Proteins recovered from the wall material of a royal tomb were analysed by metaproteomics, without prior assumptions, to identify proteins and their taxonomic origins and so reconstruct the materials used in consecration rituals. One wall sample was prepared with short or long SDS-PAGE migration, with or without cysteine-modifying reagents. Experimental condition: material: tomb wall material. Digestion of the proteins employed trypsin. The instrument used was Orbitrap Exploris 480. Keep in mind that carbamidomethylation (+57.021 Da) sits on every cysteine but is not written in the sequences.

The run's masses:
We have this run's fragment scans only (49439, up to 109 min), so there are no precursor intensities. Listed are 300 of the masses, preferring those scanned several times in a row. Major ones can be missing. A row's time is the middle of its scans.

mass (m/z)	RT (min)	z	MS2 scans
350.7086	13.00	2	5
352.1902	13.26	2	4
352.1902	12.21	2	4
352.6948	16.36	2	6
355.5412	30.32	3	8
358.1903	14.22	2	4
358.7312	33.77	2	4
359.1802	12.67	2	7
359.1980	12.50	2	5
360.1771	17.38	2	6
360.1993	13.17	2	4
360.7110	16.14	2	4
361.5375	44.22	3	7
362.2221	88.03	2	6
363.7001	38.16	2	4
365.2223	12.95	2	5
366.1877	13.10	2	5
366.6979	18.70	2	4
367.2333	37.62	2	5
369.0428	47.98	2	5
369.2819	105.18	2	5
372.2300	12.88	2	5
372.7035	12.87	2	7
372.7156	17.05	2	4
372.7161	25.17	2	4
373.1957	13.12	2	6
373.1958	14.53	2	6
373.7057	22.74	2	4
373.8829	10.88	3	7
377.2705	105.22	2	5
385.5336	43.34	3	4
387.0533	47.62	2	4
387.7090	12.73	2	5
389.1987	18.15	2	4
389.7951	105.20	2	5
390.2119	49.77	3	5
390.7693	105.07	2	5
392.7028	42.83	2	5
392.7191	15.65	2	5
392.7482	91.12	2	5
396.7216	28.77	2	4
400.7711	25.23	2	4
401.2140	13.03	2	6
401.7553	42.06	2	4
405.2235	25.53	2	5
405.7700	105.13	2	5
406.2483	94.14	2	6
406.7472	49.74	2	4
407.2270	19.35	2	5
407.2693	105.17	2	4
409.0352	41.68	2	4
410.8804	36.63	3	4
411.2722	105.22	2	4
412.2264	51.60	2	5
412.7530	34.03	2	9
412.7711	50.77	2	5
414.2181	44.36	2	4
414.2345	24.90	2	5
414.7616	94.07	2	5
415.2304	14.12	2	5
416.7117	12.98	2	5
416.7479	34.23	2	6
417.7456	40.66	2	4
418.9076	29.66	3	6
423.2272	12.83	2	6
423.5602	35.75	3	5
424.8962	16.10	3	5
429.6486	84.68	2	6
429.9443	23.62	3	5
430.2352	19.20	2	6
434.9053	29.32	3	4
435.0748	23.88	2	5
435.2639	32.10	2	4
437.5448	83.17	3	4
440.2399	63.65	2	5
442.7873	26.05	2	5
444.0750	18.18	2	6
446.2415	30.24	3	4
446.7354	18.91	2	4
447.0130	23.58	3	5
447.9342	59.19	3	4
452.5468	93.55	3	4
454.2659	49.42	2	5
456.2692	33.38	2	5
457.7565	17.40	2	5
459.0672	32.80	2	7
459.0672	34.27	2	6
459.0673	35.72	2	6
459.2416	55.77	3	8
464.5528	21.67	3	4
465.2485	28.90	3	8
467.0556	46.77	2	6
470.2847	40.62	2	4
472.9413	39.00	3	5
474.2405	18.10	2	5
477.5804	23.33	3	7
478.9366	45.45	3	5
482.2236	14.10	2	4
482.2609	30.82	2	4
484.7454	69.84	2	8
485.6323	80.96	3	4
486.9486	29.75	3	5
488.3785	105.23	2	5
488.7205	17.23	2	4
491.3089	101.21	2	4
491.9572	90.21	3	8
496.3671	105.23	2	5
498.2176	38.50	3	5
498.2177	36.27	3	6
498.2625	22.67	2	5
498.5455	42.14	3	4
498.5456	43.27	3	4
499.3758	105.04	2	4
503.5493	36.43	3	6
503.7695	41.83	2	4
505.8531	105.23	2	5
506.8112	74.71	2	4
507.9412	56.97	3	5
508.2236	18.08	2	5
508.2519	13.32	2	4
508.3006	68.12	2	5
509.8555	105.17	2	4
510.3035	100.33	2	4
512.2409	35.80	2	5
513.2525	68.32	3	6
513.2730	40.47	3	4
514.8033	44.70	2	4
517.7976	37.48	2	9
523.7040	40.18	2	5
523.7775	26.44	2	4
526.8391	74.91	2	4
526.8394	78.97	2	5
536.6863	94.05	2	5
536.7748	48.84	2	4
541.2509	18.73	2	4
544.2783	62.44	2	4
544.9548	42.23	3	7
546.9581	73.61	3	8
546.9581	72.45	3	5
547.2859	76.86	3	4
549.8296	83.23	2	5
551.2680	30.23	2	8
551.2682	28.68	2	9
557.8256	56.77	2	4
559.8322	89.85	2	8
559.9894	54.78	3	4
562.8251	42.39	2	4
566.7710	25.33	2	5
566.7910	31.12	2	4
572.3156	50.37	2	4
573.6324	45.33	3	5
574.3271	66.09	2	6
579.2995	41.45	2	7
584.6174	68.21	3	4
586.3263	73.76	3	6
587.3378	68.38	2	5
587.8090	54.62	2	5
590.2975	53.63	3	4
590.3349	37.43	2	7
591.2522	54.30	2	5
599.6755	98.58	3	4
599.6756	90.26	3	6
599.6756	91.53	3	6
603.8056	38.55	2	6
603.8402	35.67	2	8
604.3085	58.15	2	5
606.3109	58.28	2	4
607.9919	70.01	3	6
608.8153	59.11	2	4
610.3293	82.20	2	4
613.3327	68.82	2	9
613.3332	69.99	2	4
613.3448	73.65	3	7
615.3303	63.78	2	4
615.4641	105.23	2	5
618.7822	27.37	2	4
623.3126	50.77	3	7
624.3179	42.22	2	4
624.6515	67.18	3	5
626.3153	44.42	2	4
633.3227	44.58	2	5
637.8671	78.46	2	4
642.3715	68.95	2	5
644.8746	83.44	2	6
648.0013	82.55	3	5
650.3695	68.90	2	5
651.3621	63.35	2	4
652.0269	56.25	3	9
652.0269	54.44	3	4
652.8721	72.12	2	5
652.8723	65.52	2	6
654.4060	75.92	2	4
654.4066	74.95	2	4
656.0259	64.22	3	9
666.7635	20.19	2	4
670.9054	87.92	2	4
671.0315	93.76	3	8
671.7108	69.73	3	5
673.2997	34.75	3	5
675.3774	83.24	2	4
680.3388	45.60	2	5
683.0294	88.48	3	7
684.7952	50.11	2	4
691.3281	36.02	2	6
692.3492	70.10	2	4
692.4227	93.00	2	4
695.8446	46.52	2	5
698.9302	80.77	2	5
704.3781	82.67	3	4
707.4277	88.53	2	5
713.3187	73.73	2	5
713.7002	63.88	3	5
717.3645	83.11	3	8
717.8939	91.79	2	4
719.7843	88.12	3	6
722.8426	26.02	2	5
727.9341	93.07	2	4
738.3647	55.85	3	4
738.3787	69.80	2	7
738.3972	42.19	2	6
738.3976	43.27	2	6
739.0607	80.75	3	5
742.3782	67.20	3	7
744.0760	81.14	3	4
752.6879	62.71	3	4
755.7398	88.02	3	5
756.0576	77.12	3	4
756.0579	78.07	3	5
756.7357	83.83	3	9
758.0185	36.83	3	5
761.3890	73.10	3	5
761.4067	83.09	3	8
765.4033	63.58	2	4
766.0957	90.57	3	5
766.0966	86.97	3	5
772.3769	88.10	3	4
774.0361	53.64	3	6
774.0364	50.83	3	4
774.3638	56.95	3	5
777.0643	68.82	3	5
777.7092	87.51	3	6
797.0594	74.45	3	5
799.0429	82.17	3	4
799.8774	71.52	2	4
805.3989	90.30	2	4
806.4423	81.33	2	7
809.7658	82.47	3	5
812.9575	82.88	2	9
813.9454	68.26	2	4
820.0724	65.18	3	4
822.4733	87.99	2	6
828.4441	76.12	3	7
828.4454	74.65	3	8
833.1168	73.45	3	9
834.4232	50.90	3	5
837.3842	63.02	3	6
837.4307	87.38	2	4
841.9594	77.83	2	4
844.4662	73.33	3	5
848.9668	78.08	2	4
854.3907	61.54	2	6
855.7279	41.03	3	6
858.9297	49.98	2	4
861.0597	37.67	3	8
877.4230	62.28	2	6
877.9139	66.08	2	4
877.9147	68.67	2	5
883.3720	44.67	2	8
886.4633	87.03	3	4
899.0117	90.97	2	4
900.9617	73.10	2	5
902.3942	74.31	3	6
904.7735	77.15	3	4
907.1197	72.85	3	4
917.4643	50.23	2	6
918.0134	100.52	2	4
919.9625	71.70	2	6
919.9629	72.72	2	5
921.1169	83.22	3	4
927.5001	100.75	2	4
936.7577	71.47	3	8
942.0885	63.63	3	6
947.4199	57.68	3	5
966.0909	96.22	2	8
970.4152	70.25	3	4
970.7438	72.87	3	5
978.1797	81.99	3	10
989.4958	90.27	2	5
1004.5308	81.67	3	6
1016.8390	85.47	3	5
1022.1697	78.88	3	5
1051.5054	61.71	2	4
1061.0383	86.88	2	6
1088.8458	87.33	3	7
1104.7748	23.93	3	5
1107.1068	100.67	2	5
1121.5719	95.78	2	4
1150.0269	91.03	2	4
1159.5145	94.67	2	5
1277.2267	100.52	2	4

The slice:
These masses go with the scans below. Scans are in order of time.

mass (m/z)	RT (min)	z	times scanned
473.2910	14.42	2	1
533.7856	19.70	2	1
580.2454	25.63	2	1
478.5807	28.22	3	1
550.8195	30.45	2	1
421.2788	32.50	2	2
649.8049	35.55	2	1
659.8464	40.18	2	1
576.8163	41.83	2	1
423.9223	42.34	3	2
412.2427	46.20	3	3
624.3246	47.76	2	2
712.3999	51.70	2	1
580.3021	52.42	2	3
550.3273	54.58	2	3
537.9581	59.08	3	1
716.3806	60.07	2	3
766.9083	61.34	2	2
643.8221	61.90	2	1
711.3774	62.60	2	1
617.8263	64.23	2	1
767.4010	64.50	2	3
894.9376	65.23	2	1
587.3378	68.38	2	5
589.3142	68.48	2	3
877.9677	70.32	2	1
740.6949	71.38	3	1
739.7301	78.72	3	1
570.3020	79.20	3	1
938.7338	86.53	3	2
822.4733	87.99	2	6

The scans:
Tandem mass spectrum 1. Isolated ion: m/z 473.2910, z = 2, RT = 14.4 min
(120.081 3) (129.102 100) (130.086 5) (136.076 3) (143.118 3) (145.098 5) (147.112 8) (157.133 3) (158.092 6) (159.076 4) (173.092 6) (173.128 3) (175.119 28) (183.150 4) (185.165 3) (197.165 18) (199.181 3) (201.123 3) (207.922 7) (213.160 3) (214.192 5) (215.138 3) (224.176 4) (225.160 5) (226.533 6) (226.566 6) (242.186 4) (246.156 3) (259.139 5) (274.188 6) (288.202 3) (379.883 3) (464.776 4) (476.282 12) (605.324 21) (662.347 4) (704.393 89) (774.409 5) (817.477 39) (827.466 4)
Ion assignments: none made
Proposed peptide: unassigned

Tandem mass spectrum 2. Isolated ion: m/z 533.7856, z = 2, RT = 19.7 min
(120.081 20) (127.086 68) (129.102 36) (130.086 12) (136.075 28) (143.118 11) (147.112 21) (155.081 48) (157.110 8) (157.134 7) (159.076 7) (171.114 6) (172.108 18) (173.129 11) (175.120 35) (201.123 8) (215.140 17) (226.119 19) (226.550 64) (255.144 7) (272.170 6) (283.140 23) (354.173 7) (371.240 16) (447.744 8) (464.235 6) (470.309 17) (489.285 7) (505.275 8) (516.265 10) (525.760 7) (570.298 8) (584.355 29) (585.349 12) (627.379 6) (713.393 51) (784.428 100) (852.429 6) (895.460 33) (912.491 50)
Ion assignments: [(127.09, "a2"), (155.08, "b2"), (215.14, "y2"), (226.12, "internal-PQ"), (255.14, "a3"), (283.14, "b3"), (354.17, "b4"), (371.24, "y3"), (447.74, "y8-H2O(2+)"), (470.31, "y4"), (505.28, "y9(2+)"), (584.36, "y5"), (713.39, "y6"), (784.43, "y7"), (852.43, "b8"), (895.46, "y8-NH3"), (912.49, "y8")]
Proposed peptide: GPQAENVRPV
Chance of being right: 0.99
Also possible: -

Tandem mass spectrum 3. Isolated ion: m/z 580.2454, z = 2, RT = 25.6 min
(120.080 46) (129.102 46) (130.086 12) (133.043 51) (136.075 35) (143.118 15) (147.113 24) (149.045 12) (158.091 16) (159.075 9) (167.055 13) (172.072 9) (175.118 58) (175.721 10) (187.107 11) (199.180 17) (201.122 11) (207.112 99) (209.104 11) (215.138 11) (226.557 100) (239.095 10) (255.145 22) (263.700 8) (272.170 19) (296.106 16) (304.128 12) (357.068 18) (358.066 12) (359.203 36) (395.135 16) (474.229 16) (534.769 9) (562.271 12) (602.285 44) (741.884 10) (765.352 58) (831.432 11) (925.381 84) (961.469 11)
Ion assignments: [(120.08, "immonium F"), (133.04, "immonium C(cam)"), (136.08, "immonium Y"), (158.09, "y1-NH3"), (175.12, "y1"), (207.11, "a2"), (255.15, "y2-NH3"), (272.17, "y2"), (359.20, "y3"), (395.14, "b3"), (474.23, "y4"), (602.29, "y5"), (765.35, "y6"), (925.38, "y7")]
Proposed peptide: SFCYQDSPR
Chance of being right: 0.99
Also possible: -

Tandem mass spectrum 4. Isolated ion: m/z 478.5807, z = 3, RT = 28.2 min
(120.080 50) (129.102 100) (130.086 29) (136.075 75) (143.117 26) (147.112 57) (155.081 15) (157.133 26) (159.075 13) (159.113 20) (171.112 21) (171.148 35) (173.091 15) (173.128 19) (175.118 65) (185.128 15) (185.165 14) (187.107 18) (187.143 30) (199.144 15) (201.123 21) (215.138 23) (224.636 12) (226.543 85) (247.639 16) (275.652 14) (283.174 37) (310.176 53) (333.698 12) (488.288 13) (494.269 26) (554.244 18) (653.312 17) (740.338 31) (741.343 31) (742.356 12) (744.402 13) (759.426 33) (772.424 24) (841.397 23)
Ion assignments: [(129.10, "y1-H2O"), (130.09, "y1-NH3"), (136.08, "immonium Y"), (147.11, "y1"), (247.64, "b4(2+)"), (310.18, "y2"), (494.27, "b4"), (554.24, "y4"), (653.31, "y5"), (740.34, "y6"), (841.40, "y7")]
Proposed peptide: HKLDVTSVEDYK
Chance of being right: 0.98
Also possible: -

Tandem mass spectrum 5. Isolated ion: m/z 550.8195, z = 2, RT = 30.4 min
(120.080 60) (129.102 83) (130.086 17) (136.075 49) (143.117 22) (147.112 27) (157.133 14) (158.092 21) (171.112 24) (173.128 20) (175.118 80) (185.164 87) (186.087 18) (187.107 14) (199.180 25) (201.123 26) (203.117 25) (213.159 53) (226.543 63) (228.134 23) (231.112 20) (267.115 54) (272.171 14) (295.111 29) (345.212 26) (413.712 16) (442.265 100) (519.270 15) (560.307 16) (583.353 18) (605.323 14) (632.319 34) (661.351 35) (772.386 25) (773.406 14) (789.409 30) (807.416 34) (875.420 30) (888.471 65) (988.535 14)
Ion assignments: [(129.10, "y1-H2O"), (130.09, "y1-NH3"), (147.11, "y1"), (185.16, "a2"), (213.16, "b2"), (560.31, "y5"), (661.35, "y6"), (772.39, "y7-NH3"), (789.41, "y7"), (888.47, "y8")]
Proposed peptide: IVVQTDGQLK
Chance of being right: 0.99
Also possible: -

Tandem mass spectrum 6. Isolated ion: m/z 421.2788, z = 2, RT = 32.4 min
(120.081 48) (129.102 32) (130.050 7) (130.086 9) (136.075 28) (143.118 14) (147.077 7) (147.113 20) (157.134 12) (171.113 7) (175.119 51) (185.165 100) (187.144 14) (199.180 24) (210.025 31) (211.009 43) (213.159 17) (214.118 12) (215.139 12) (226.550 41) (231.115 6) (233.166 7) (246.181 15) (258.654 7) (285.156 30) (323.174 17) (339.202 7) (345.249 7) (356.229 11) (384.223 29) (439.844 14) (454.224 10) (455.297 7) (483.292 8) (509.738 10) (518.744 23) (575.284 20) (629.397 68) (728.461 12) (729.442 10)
Ion assignments: [(129.10, "y1-H2O"), (130.09, "y1-NH3"), (147.11, "y1"), (185.17, "a2"), (213.16, "b2"), (214.12, "internal-VGG"), (246.18, "y2"), (285.16, "internal-GGVA"), (345.25, "y3"), (629.40, "y7"), (728.46, "y8")]
Proposed peptide: LVGGVAVVK
Chance of being right: 0.85
Also possible: -

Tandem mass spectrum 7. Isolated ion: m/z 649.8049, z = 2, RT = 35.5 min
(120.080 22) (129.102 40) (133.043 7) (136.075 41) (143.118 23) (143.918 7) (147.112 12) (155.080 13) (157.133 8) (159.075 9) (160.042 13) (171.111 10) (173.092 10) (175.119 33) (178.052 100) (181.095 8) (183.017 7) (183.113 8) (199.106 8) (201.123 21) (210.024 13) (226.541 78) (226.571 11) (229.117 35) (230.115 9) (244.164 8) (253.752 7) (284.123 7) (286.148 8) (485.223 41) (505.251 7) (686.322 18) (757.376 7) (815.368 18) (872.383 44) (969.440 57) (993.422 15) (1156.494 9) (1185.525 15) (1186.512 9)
Ion assignments: [(136.08, "immonium Y"), (175.12, "y1"), (201.12, "a2"), (229.12, "b2"), (284.12, "internal-PGE"), (485.22, "y8(2+)"), (686.32, "y5"), (815.37, "y6"), (872.38, "y7"), (969.44, "y8"), (1185.53, "y10")]
Proposed peptide: IDTPGEANYYR
Chance of being right: 0.99
Also possible: -

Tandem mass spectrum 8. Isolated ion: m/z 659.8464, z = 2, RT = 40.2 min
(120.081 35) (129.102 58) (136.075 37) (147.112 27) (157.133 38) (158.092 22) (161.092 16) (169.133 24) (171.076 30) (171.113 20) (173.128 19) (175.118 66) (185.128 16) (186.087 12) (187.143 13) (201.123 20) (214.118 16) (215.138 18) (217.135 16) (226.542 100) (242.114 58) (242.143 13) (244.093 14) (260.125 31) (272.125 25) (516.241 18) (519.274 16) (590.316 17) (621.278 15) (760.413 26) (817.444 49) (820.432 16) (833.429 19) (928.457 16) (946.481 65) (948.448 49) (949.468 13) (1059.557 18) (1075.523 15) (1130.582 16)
Ion assignments: [(129.10, "y1-H2O"), (147.11, "y1"), (161.09, "a2"), (171.08, "b2-H2O"), (214.12, "internal-AAA"), (242.11, "b3-H2O"), (244.09, "internal-EGG"), (260.13, "b3"), (272.13, "internal-AAE"), (519.27, "y5"), (590.32, "y6"), (760.41, "y8"), (817.44, "y9"), (928.46, "y10-H2O"), (946.48, "y10"), (1059.56, "y11")]
Proposed peptide: TSAIEGGLAAAETK
Chance of being right: 0.99
Also possible: -

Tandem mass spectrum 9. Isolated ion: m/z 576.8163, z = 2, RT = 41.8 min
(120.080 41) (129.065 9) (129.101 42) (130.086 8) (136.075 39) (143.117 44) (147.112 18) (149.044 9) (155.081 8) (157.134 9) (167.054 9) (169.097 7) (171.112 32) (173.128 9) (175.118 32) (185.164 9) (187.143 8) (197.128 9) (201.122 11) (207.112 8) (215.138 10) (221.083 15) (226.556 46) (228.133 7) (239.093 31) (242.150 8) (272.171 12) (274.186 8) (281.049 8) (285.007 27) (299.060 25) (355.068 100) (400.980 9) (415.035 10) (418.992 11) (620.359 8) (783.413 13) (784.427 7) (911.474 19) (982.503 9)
Ion assignments: [(129.10, "y1-H2O"), (130.09, "y1-NH3"), (136.08, "immonium Y"), (143.12, "a2"), (147.11, "y1"), (171.11, "b2"), (242.15, "b3"), (620.36, "y6"), (783.41, "y7"), (911.47, "y9"), (982.50, "y10")]
Proposed peptide: GLAGAYSSSVLK
Chance of being right: 0.90
Also possible: -

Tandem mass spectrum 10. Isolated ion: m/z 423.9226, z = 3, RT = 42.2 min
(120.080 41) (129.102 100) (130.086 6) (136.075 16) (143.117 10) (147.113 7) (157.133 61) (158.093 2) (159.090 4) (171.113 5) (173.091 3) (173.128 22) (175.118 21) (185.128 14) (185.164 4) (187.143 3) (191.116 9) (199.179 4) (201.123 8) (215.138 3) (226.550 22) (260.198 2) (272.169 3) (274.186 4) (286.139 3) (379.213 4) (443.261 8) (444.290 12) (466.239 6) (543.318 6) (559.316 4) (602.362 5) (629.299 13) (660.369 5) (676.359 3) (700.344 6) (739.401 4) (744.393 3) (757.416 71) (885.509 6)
Ion assignments: [(143.12, "internal-GL-CO"), (157.13, "a2"), (158.09, "y1-NH3"), (171.11, "internal-GL"), (173.13, "internal-IS-CO"), (175.12, "y1"), (185.13, "b2"), (201.12, "internal-IS"), (274.19, "y2"), (286.14, "internal-DGL"), (379.21, "y7(2+)"), (443.26, "y8(2+)"), (444.29, "y4"), (543.32, "y10(2+)"), (559.32, "y5"), (660.37, "y6"), (739.40, "y7-H2O"), (757.42, "y7"), (885.51, "y8")]
Proposed peptide: AISLKPTDGLVR
Chance of being right: 0.99
Also possible: -

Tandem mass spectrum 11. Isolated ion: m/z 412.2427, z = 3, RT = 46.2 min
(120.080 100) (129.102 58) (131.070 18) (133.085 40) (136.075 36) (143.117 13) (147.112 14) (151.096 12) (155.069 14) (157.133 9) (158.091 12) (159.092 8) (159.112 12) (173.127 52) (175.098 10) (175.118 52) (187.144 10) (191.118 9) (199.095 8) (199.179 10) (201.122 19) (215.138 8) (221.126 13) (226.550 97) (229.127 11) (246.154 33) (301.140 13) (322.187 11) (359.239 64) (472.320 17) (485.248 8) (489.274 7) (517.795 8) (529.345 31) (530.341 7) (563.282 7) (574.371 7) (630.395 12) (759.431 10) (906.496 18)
Ion assignments: [(120.08, "immonium F"), (158.09, "y1-NH3"), (173.13, "a2"), (175.12, "y1"), (201.12, "b2"), (229.13, "y2-NH3"), (246.15, "y2"), (359.24, "y3"), (472.32, "y4"), (517.80, "y9(2+)"), (529.35, "y5"), (630.40, "y6"), (759.43, "y7"), (906.50, "y8")]
Proposed peptide: TVKFETGLLAR
Chance of being right: 0.99
Also possible: -

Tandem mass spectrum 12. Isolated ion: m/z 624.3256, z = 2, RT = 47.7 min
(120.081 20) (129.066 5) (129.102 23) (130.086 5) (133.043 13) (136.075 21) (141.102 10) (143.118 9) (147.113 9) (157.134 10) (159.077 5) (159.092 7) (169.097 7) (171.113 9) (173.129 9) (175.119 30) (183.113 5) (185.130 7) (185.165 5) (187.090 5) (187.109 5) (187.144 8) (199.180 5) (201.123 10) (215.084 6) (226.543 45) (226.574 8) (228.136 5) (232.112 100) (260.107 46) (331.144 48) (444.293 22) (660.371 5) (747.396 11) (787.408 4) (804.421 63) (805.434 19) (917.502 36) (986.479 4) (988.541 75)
Ion assignments: [(133.04, "a1"), (143.12, "internal-VA-CO"), (157.13, "internal-AL-CO"), (171.11, "internal-VA"), (175.12, "y1"), (185.13, "internal-AL"), (232.11, "a2"), (260.11, "b2"), (331.14, "b3"), (444.29, "y4"), (660.37, "y6"), (747.40, "y7"), (804.42, "y8"), (917.50, "y9"), (988.54, "y10")]
Proposed peptide: CVALGSTDGLVR
Chance of being right: 0.99
Also possible: -

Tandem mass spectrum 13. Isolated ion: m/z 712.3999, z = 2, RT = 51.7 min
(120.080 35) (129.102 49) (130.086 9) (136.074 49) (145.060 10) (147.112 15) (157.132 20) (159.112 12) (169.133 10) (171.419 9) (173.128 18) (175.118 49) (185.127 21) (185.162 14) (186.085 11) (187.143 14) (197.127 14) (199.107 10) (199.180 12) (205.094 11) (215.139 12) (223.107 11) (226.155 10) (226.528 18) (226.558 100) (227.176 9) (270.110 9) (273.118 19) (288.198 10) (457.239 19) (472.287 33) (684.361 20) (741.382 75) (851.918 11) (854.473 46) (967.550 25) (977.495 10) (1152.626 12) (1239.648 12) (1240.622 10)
Ion assignments: [(157.13, "a2"), (175.12, "y1"), (185.13, "b2"), (273.12, "internal-SGQ"), (457.24, "b5"), (472.29, "y4"), (684.36, "y6"), (741.38, "y7"), (854.47, "y8"), (967.55, "y9"), (1152.63, "y11"), (1239.65, "y12")]
Proposed peptide: IASGQLLGPDTPVR
Chance of being right: 0.99
Also possible: -

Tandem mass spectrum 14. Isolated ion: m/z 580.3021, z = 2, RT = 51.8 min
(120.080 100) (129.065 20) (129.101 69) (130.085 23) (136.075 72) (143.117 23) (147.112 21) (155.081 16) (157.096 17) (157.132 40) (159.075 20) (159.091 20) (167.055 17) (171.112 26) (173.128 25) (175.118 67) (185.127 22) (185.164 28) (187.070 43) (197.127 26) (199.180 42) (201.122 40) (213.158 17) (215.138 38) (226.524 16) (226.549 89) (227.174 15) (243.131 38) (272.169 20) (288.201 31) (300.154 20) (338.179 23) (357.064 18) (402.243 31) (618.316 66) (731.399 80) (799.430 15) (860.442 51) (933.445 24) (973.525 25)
Ion assignments: [(159.08, "a2"), (175.12, "y1"), (187.07, "b2"), (300.15, "b3"), (402.24, "y3"), (618.32, "y5"), (731.40, "y6"), (860.44, "y7"), (973.53, "y8")]
Proposed peptide: GELEITDLNR
Chance of being right: 0.95
Also possible: -

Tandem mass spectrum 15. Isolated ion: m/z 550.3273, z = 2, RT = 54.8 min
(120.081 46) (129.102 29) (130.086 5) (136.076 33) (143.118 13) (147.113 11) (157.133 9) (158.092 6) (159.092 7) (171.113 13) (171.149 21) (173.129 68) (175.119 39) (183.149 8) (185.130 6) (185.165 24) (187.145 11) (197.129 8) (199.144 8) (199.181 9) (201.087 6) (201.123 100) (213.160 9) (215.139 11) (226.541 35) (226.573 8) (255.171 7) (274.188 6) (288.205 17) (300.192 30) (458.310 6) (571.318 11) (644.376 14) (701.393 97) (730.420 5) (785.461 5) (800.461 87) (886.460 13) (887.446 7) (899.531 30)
Ion assignments: [(157.13, "internal-AL-CO"), (158.09, "y1-NH3"), (171.15, "internal-VV-CO"), (173.13, "a2"), (175.12, "y1"), (185.13, "internal-AL"), (185.17, "internal-LV-CO"), (199.14, "internal-VV"), (201.09, "internal-EA"), (201.12, "b2"), (213.16, "internal-LV"), (274.19, "y2"), (300.19, "b3"), (458.31, "y4"), (644.38, "y6"), (701.39, "y7"), (800.46, "y8"), (899.53, "y9")]
Proposed peptide: SLVVGGEALVR
Chance of being right: 0.99
Also possible: -

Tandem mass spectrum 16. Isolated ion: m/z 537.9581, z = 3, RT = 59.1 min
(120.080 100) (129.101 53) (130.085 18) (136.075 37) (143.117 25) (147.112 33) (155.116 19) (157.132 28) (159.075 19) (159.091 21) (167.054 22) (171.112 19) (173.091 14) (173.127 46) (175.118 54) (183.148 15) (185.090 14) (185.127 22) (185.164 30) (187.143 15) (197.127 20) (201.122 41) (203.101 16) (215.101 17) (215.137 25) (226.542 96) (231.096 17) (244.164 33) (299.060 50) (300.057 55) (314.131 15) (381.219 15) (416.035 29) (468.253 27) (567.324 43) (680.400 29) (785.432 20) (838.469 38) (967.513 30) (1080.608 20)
Ion assignments: [(129.10, "y1-H2O"), (130.09, "y1-NH3"), (147.11, "y1"), (173.13, "a2"), (201.12, "b2"), (244.16, "y2"), (381.22, "y3"), (468.25, "y4"), (567.32, "y5"), (680.40, "y6"), (838.47, "y8"), (967.51, "y9"), (1080.61, "y10")]
Proposed peptide: LSTTEIESALVSHPK
Chance of being right: 0.99
Also possible: -

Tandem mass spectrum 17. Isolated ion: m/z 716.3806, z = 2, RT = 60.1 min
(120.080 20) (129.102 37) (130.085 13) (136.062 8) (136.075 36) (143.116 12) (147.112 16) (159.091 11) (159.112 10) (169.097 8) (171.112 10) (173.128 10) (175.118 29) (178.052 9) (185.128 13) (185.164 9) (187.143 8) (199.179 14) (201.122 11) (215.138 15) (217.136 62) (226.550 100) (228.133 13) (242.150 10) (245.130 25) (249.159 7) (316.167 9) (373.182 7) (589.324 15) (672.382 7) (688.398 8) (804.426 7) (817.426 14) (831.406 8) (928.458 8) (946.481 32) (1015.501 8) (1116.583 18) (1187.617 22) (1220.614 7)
Ion assignments: [(129.10, "y1-H2O"), (130.09, "y1-NH3"), (147.11, "y1"), (217.14, "a2"), (242.15, "internal-LAG"), (245.13, "b2"), (316.17, "b3"), (373.18, "b4"), (589.32, "y6"), (688.40, "y7"), (817.43, "y8"), (928.46, "y9-H2O"), (946.48, "y9"), (1116.58, "y11"), (1187.62, "y12")]
Proposed peptide: MLAGLEEVNSGAIK
Chance of being right: 0.99
Also possible: -

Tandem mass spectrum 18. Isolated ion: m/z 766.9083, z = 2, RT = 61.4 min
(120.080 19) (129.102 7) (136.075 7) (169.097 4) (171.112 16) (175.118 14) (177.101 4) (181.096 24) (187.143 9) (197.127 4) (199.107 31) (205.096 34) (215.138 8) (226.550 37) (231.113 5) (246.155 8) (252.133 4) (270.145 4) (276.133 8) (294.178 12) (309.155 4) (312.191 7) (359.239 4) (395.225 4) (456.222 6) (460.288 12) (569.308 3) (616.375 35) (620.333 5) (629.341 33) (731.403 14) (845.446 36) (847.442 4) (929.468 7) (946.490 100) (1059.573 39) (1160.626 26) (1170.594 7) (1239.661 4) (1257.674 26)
Ion assignments: [(120.08, "immonium F"), (169.10, "internal-AP"), (171.11, "internal-PT-CO"), (175.12, "y1"), (177.10, "a2"), (181.10, "internal-PT-H2O"), (187.14, "internal-TI-CO"), (197.13, "internal-TI-H2O"), (199.11, "internal-PT"), (205.10, "b2"), (215.14, "internal-TI"), (246.16, "y2"), (252.13, "internal-APT-H2O"), (270.15, "internal-APT"), (276.13, "b3"), (294.18, "internal-PTI-H2O"), (312.19, "internal-PTI"), (359.24, "y3"), (456.22, "b5-H2O"), (460.29, "y4"), (569.31, "b6-H2O"), (616.38, "y6"), (620.33, "y12-H2O(2+)"), (629.34, "y12(2+)"), (731.40, "y7"), (845.45, "y8"), (929.47, "y9-NH3"), (946.49, "y9"), (1059.57, "y10"), (1160.63, "y11"), (1239.66, "y12-H2O"), (1257.67, "y12")]
Proposed peptide: FGAPTITNDGVTIAR
Chance of being right: 0.99
Also possible: -

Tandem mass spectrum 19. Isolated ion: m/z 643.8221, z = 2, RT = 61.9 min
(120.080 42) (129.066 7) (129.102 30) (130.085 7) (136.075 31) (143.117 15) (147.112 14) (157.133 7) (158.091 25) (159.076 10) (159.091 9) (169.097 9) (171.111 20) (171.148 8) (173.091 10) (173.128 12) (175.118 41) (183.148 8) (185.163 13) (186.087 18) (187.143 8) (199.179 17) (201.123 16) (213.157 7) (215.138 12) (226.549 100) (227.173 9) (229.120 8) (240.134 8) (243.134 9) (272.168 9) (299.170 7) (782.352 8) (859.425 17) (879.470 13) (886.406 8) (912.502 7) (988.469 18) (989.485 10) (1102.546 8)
Ion assignments: [(136.08, "immonium Y"), (158.09, "a2"), (175.12, "y1"), (186.09, "b2"), (299.17, "b3"), (859.43, "y7"), (988.47, "y8")]
Proposed peptide: NALESYAYSLR
Chance of being right: 0.90
Also possible: -

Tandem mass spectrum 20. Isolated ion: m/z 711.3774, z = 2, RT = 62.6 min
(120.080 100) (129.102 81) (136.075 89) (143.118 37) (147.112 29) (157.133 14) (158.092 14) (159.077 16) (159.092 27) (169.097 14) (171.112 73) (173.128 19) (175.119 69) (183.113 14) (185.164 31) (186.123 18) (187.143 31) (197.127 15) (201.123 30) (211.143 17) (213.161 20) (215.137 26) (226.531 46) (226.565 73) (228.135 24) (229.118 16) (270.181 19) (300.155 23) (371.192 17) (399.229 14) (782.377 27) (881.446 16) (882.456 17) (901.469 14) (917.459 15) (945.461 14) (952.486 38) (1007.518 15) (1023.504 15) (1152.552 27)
Ion assignments: [(129.10, "y1-H2O"), (136.08, "immonium Y"), (143.12, "a2"), (147.11, "y1"), (159.09, "immonium W"), (171.11, "b2"), (270.18, "b3"), (300.16, "internal-AVE"), (371.19, "internal-AVEA"), (399.23, "b4"), (782.38, "y6"), (881.45, "y7"), (882.46, "y7 M+1"), (952.49, "y8"), (1023.50, "y9"), (1152.55, "y10")]
Proposed peptide: VAVEAAVAQSWYK
Chance of being right: 0.99
Also possible: -

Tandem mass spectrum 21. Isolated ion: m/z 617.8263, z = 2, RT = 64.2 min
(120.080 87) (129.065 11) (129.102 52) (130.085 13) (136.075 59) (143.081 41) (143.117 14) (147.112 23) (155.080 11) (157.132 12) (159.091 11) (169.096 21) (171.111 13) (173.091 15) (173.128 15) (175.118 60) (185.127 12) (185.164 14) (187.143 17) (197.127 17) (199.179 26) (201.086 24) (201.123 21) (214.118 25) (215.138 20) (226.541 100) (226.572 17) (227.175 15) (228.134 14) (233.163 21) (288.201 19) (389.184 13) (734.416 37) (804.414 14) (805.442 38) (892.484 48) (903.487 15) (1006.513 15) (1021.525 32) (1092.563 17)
Ion assignments: none made
Proposed peptide: no peptide assigned

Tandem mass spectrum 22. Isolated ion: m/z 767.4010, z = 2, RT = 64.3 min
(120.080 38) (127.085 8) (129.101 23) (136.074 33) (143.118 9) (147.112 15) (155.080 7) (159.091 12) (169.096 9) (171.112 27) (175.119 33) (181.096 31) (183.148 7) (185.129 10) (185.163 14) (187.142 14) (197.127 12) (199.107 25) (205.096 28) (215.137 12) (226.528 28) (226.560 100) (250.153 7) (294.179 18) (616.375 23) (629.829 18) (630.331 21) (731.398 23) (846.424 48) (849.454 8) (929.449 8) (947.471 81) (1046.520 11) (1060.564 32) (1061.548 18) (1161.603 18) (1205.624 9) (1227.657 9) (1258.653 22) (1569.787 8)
Relative to scan 18, this peptide measures about 0.99 Da heavier. The peaks in common include scan 18's b2, y1, y6 and y7. Moved by the same mass: that scan's y8 to 846.42, y9 to 947.47, y10 to 1060.56, y11 to 1161.60, y12 to 1258.65.
Ion assignments: [(120.08, "immonium F"), (169.10, "internal-AP"), (171.11, "internal-PT-CO"), (175.12, "y1"), (181.10, "internal-PT-H2O"), (185.13, "internal-IA"), (187.14, "internal-TI-CO"), (197.13, "internal-TI-H2O"), (199.11, "internal-PT"), (205.10, "b2"), (215.14, "internal-TI"), (616.38, "y6"), (629.83, "y12(2+)"), (630.33, "y12(2+) M+1"), (731.40, "y7"), (846.42, "y8"), (947.47, "y9"), (1060.56, "y10"), (1161.60, "y11"), (1258.65, "y12")]
Proposed peptide: FGAPTITN(+0.98)DGVTIAR
Chance of being right: 0.99
Also possible: -

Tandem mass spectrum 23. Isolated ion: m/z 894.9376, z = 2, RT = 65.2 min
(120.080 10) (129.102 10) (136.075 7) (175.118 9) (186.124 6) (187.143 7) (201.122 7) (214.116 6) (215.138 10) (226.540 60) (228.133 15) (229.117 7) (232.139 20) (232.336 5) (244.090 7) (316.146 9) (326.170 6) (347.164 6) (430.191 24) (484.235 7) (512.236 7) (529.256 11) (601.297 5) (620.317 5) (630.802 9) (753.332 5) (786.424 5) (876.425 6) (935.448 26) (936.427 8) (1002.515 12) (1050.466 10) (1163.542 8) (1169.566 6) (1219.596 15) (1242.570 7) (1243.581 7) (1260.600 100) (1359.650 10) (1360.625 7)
Ion assignments: [(175.12, "y1"), (186.12, "internal-NV-CO"), (187.14, "internal-TI-CO"), (201.12, "internal-DL-CO"), (214.12, "internal-NV"), (215.14, "internal-TI"), (228.13, "internal-LN"), (229.12, "internal-DL"), (232.14, "y2"), (316.15, "b3"), (326.17, "internal-PLD"), (347.16, "y3"), (430.19, "b4"), (484.24, "internal-PLDGT"), (512.24, "b5-NH3"), (529.26, "b5"), (630.80, "y12(2+)"), (935.45, "y9"), (1050.47, "y10"), (1163.54, "y11"), (1242.57, "y12-H2O"), (1243.58, "y12-NH3"), (1260.60, "y12"), (1359.65, "y13")]
Proposed peptide: SDLNVPLDGTTITDDGR
Chance of being right: 0.99
Also possible: -

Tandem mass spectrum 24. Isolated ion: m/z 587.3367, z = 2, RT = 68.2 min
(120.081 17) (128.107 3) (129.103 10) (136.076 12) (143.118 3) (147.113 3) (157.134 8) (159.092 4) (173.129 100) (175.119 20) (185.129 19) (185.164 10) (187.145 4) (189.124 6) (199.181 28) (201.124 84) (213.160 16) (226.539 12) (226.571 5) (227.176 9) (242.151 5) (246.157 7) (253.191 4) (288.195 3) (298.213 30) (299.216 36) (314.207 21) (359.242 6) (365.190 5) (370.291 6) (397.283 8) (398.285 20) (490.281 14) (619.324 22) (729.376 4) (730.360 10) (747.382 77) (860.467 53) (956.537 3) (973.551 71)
Ion assignments: [(157.13, "internal-IA-CO"), (173.13, "a2"), (175.12, "y1"), (185.13, "internal-IA"), (185.16, "internal-VL-CO"), (199.18, "internal-LI-CO"), (201.12, "b2"), (213.16, "internal-VL"), (227.18, "internal-LI"), (242.15, "internal-IQ"), (246.16, "y2"), (314.21, "b3"), (359.24, "y3"), (365.19, "y6-H2O(2+)"), (490.28, "y4"), (619.32, "y5"), (729.38, "y6-H2O"), (730.36, "y6-NH3"), (747.38, "y6"), (860.47, "y7"), (973.55, "y8")]
Proposed peptide: TVLIQEMIAR
Chance of being right: 0.99
Also possible: -

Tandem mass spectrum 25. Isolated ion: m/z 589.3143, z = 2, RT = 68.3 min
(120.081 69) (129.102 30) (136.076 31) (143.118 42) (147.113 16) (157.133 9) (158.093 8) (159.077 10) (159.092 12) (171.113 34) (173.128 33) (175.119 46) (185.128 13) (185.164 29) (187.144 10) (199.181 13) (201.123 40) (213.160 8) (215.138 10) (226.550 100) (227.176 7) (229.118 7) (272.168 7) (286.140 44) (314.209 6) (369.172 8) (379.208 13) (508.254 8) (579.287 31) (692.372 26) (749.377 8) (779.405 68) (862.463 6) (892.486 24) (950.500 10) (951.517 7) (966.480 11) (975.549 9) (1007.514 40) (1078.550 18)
Ion assignments: none made
Proposed peptide: unassigned

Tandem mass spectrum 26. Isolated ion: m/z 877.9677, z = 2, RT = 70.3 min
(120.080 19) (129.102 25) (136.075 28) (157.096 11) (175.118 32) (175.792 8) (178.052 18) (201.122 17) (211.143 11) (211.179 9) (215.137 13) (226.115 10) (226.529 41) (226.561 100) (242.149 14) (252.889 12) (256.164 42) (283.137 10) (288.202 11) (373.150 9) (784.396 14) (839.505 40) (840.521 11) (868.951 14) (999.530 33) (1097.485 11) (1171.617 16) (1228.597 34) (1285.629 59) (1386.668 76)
Ion assignments: [(129.10, "a2"), (157.10, "b2"), (175.12, "y1"), (215.14, "internal-LT"), (256.16, "b3"), (288.20, "y2"), (839.51, "y8"), (868.95, "parent-H2O(2+)"), (999.53, "y9"), (1228.60, "y12"), (1285.63, "y13"), (1386.67, "y14")]
Proposed peptide: VGVLTGGGDCPGLNAVIR
Chance of being right: 0.99
Also possible: -

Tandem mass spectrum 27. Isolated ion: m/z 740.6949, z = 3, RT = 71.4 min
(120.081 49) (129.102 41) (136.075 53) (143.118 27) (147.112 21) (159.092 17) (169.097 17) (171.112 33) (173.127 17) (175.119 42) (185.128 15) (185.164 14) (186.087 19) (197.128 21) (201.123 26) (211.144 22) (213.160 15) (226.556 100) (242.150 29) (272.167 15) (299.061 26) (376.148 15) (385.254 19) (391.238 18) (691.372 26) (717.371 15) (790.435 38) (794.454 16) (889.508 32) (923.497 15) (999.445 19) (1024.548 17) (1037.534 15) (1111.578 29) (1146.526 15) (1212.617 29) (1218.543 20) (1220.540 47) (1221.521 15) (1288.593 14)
Ion assignments: [(120.08, "immonium F"), (136.08, "immonium Y"), (175.12, "y1"), (242.15, "b3"), (999.45, "y8"), (1146.53, "y9"), (1288.59, "y11")]
Proposed peptide: AAVANAISAYAAFEEVHNSER
Chance of being right: 0.90
Also possible: -

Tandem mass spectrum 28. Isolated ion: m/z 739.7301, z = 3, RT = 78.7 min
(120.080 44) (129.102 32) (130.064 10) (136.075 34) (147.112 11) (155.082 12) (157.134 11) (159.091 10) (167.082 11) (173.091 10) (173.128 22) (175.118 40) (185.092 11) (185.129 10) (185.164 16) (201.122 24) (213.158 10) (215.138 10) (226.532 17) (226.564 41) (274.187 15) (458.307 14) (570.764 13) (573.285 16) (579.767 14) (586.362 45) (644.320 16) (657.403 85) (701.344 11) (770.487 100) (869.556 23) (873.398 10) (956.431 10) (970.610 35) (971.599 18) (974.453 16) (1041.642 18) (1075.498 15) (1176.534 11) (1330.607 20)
Ion assignments: none made
Proposed peptide: no peptide assigned

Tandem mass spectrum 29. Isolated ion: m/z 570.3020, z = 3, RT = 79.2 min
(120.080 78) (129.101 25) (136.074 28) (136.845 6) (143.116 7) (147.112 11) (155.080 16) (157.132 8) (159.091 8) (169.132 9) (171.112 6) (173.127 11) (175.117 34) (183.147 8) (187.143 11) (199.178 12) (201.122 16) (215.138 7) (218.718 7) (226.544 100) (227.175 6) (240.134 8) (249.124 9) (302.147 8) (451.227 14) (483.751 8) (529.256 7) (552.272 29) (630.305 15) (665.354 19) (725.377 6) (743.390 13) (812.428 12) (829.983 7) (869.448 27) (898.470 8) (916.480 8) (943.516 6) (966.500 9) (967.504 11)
Ion assignments: [(120.08, "immonium F"), (155.08, "internal-PG"), (173.13, "internal-VT-CO"), (175.12, "y1"), (187.14, "internal-TI-CO"), (201.12, "internal-VT"), (215.14, "internal-TI"), (249.12, "internal-TF"), (302.15, "internal-PGF"), (451.23, "y3"), (483.75, "y8(2+)"), (529.26, "b5"), (552.27, "y4"), (630.31, "b6"), (665.35, "y5"), (725.38, "b7-H2O"), (743.39, "b7"), (812.43, "y6"), (869.45, "y7"), (966.50, "y8"), (967.50, "y8 M+1")]
Proposed peptide: GDEKVTIPGFLTFER
Chance of being right: 0.99
Also possible: -

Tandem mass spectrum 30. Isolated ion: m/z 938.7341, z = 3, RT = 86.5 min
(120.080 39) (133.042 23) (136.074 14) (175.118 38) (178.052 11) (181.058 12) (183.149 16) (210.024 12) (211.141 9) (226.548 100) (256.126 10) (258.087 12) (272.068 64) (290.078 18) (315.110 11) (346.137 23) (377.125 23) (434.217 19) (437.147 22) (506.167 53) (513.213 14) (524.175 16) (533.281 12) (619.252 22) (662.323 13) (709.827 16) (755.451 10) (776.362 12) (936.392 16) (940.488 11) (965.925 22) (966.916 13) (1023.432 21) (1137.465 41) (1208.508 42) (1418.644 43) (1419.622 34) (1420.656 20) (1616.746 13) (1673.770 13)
Ion assignments: [(120.08, "immonium F"), (133.04, "immonium C(cam)"), (175.12, "y1"), (183.15, "internal-PL-CO"), (211.14, "internal-PL"), (256.13, "internal-GPT"), (258.09, "internal-PC"), (272.07, "b2-H2O"), (290.08, "b2"), (315.11, "internal-PCG"), (434.22, "y3"), (437.15, "b3"), (506.17, "b4-H2O"), (524.18, "b4"), (533.28, "y4"), (619.25, "b5-H2O"), (662.32, "y5"), (709.83, "y12(2+)"), (776.36, "y6"), (936.39, "y7"), (965.93, "y17(2+)"), (1023.43, "y8"), (1137.47, "y9"), (1208.51, "y10"), (1418.64, "y12"), (1616.75, "y14"), (1673.77, "y15")]
Proposed peptide: (+42.01)-SCFSLCSPCGPTPLANSCNEVCVR
Chance of being right: 0.99
Also possible: -

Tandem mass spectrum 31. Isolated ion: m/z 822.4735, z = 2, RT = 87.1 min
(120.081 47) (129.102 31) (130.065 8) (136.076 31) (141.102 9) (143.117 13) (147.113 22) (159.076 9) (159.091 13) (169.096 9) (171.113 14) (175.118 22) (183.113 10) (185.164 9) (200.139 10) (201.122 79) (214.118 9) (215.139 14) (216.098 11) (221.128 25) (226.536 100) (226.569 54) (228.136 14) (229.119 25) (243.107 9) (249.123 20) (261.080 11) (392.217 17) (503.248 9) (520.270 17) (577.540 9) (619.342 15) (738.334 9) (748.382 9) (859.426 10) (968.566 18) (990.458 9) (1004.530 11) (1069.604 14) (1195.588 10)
Ion assignments: none made
Proposed peptide: no peptide assigned

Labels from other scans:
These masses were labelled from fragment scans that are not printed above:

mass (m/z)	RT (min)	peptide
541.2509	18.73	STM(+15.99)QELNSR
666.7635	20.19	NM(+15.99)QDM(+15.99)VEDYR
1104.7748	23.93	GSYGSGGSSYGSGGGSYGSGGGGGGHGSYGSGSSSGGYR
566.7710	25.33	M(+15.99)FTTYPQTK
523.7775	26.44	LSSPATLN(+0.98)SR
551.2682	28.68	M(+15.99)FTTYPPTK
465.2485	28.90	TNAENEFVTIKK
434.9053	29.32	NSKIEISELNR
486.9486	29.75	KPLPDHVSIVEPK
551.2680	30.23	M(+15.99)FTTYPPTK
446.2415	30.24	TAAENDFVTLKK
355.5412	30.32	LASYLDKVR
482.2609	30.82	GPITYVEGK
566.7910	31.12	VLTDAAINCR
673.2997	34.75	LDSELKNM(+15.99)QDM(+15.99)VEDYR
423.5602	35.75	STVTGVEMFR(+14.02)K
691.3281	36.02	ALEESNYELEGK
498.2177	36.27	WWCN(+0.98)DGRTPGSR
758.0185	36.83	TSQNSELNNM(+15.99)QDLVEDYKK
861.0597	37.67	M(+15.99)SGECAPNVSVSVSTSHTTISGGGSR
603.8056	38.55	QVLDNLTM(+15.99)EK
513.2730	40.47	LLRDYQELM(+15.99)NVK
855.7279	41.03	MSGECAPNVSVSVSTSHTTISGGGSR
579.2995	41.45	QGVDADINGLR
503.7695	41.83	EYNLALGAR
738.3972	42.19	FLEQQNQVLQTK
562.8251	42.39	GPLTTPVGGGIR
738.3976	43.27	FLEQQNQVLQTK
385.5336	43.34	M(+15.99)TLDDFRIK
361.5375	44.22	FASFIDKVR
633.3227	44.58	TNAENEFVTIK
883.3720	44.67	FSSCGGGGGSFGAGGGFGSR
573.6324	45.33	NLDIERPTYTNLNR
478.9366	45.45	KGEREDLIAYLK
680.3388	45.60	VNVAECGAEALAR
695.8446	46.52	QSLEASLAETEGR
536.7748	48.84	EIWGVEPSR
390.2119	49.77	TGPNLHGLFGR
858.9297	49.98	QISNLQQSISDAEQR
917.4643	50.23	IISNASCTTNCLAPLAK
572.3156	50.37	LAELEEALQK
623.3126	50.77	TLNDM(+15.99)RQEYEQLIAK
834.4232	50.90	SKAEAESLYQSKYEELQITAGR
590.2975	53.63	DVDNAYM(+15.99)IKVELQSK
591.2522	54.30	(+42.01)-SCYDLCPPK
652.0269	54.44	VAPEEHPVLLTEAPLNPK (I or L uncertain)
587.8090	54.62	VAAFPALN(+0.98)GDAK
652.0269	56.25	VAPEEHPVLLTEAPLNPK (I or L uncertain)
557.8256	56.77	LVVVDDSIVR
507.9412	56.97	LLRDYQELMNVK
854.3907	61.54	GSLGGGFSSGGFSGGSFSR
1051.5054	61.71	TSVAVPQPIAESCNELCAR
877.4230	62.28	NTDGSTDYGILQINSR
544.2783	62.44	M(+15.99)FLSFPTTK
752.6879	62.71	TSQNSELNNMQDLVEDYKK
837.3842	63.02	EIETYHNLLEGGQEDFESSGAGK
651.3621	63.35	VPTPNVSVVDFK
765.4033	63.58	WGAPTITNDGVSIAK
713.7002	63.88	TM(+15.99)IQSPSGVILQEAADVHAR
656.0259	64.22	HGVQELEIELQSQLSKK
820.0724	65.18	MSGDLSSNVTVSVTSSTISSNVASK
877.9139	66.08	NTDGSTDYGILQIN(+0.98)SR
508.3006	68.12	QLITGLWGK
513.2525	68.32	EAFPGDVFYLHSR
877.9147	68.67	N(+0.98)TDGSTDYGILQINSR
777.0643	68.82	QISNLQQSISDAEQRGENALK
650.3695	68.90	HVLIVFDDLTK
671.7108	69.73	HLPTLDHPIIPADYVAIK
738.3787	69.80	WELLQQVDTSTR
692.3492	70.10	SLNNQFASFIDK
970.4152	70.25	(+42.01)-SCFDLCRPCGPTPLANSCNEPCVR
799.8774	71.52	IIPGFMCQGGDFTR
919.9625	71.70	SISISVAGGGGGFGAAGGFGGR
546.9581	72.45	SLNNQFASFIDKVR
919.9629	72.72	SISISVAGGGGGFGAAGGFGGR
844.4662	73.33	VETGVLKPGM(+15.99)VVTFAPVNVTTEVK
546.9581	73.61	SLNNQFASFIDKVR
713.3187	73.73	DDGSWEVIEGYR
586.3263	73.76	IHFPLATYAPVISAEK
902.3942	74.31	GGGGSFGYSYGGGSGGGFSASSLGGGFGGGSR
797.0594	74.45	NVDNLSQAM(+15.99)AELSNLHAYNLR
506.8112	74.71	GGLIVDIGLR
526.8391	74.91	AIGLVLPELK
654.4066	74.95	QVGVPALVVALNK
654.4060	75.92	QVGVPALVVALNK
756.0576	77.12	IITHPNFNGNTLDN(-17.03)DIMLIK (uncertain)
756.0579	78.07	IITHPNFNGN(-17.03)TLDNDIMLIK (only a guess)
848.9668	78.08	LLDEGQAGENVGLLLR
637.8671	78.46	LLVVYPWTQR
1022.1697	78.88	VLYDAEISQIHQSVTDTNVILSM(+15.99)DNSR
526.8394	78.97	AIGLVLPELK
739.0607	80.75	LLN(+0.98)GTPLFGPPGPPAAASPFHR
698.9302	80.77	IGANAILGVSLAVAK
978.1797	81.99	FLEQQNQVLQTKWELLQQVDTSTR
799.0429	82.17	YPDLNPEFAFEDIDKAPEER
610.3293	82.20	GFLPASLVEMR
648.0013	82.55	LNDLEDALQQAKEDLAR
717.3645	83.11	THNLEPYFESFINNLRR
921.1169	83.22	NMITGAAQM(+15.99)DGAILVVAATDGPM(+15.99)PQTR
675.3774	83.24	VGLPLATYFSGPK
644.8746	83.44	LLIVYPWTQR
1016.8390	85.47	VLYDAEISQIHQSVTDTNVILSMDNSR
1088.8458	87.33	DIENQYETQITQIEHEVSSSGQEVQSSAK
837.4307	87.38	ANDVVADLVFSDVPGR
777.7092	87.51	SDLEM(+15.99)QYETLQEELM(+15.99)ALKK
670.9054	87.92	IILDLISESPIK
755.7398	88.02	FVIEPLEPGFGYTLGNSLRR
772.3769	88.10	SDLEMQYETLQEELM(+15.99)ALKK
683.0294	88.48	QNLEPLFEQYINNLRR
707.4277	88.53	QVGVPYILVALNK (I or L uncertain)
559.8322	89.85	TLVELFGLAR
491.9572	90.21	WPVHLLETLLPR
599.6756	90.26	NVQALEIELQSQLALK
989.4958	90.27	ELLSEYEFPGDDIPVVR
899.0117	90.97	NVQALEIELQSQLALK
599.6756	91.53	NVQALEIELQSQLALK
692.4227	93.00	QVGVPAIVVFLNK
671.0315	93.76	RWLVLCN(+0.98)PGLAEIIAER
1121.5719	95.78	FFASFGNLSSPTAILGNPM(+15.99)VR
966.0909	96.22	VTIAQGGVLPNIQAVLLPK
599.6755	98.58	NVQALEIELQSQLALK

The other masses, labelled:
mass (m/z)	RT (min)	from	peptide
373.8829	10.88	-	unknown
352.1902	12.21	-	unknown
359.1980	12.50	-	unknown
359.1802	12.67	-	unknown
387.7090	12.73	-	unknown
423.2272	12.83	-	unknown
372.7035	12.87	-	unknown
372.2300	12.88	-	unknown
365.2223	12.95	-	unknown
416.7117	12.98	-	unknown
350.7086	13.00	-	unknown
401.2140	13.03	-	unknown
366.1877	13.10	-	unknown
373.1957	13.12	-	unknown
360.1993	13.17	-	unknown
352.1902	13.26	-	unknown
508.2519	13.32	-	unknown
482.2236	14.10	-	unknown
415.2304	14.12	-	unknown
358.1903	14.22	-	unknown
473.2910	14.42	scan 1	unknown
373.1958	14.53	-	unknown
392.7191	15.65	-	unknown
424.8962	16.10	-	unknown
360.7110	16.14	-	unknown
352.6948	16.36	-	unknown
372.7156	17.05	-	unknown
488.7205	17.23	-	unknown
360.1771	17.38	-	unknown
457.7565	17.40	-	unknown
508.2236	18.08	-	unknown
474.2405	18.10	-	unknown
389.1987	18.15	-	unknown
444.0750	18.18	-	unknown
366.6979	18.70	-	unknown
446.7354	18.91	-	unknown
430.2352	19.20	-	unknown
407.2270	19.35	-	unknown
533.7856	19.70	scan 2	GPQAENVRPV
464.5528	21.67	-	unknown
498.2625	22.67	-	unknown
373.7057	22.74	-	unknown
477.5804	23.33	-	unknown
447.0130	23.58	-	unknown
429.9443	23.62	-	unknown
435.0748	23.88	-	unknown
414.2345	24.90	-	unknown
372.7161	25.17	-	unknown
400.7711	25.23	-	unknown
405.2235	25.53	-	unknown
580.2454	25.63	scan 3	SFCYQDSPR
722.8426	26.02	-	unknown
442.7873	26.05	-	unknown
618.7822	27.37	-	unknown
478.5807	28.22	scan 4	HKLDVTSVEDYK
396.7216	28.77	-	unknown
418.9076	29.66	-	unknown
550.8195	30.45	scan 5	IVVQTDGQLK
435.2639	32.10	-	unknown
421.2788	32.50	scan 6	LVGGVAVVK
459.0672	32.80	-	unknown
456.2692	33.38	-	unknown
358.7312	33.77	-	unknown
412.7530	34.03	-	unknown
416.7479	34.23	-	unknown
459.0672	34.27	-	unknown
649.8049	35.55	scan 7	IDTPGEANYYR
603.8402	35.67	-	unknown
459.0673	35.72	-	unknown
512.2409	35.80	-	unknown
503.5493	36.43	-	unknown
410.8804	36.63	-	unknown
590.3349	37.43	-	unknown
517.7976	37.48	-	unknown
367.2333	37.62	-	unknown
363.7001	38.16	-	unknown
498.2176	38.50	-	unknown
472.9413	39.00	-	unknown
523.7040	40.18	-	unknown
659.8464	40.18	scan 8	TSAIEGGLAAAETK
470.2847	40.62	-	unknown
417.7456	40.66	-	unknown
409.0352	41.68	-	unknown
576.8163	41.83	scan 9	GLAGAYSSSVLK
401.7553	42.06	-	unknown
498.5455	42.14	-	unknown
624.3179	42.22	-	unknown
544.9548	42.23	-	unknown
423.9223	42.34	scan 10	AISLKPTDGLVR
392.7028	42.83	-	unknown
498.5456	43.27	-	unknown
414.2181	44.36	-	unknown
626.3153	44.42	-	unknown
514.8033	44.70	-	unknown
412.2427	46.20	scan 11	TVKFETGLLAR
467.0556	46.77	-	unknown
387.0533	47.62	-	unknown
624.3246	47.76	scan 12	CVALGSTDGLVR
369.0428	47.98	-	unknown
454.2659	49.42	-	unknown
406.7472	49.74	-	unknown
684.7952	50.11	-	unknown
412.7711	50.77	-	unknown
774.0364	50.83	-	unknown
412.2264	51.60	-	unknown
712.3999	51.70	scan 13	IASGQLLGPDTPVR
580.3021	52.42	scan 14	GELEITDLNR
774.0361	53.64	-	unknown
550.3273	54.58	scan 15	SLVVGGEALVR
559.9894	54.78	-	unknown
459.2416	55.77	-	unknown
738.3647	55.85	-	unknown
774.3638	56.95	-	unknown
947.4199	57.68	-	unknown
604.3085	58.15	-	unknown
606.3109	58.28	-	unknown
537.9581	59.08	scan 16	LSTTEIESALVSHPK
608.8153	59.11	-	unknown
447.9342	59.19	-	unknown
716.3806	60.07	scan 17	MLAGLEEVNSGAIK
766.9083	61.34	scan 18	FGAPTITNDGVTIAR
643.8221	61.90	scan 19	NALESYAYSLR
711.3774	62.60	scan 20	VAVEAAVAQSWYK
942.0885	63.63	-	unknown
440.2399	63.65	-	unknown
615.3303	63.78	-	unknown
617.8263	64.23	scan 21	unknown
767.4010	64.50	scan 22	FGAPTITN(+0.98)DGVTIAR
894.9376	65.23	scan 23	SDLNVPLDGTTITDDGR
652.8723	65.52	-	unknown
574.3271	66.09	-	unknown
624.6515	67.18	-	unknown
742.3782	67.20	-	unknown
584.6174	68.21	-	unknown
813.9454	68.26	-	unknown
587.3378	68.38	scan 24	TVLIQEMIAR
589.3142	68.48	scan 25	unknown
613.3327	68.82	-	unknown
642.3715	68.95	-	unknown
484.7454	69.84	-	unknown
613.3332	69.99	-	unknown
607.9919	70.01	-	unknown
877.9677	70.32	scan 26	VGVLTGGGDCPGLNAVIR
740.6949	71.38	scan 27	AAVANAISAYAAFEEVHNSER
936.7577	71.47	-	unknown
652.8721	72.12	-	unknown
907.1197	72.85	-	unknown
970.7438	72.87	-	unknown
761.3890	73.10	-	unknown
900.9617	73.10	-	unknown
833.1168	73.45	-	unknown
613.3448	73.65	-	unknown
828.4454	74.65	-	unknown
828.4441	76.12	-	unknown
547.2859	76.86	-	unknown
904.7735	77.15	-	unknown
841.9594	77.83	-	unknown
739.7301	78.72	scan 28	unknown
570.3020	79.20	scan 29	GDEKVTIPGFLTFER
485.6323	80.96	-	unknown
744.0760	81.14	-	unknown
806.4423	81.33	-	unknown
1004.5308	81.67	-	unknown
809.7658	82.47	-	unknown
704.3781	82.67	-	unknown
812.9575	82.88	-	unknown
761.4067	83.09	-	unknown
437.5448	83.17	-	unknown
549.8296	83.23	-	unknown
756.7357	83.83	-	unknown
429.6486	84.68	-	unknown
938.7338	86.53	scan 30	(+42.01)-SCFSLCSPCGPTPLANSCNEVCVR
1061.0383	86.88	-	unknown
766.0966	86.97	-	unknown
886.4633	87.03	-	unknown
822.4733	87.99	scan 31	unknown
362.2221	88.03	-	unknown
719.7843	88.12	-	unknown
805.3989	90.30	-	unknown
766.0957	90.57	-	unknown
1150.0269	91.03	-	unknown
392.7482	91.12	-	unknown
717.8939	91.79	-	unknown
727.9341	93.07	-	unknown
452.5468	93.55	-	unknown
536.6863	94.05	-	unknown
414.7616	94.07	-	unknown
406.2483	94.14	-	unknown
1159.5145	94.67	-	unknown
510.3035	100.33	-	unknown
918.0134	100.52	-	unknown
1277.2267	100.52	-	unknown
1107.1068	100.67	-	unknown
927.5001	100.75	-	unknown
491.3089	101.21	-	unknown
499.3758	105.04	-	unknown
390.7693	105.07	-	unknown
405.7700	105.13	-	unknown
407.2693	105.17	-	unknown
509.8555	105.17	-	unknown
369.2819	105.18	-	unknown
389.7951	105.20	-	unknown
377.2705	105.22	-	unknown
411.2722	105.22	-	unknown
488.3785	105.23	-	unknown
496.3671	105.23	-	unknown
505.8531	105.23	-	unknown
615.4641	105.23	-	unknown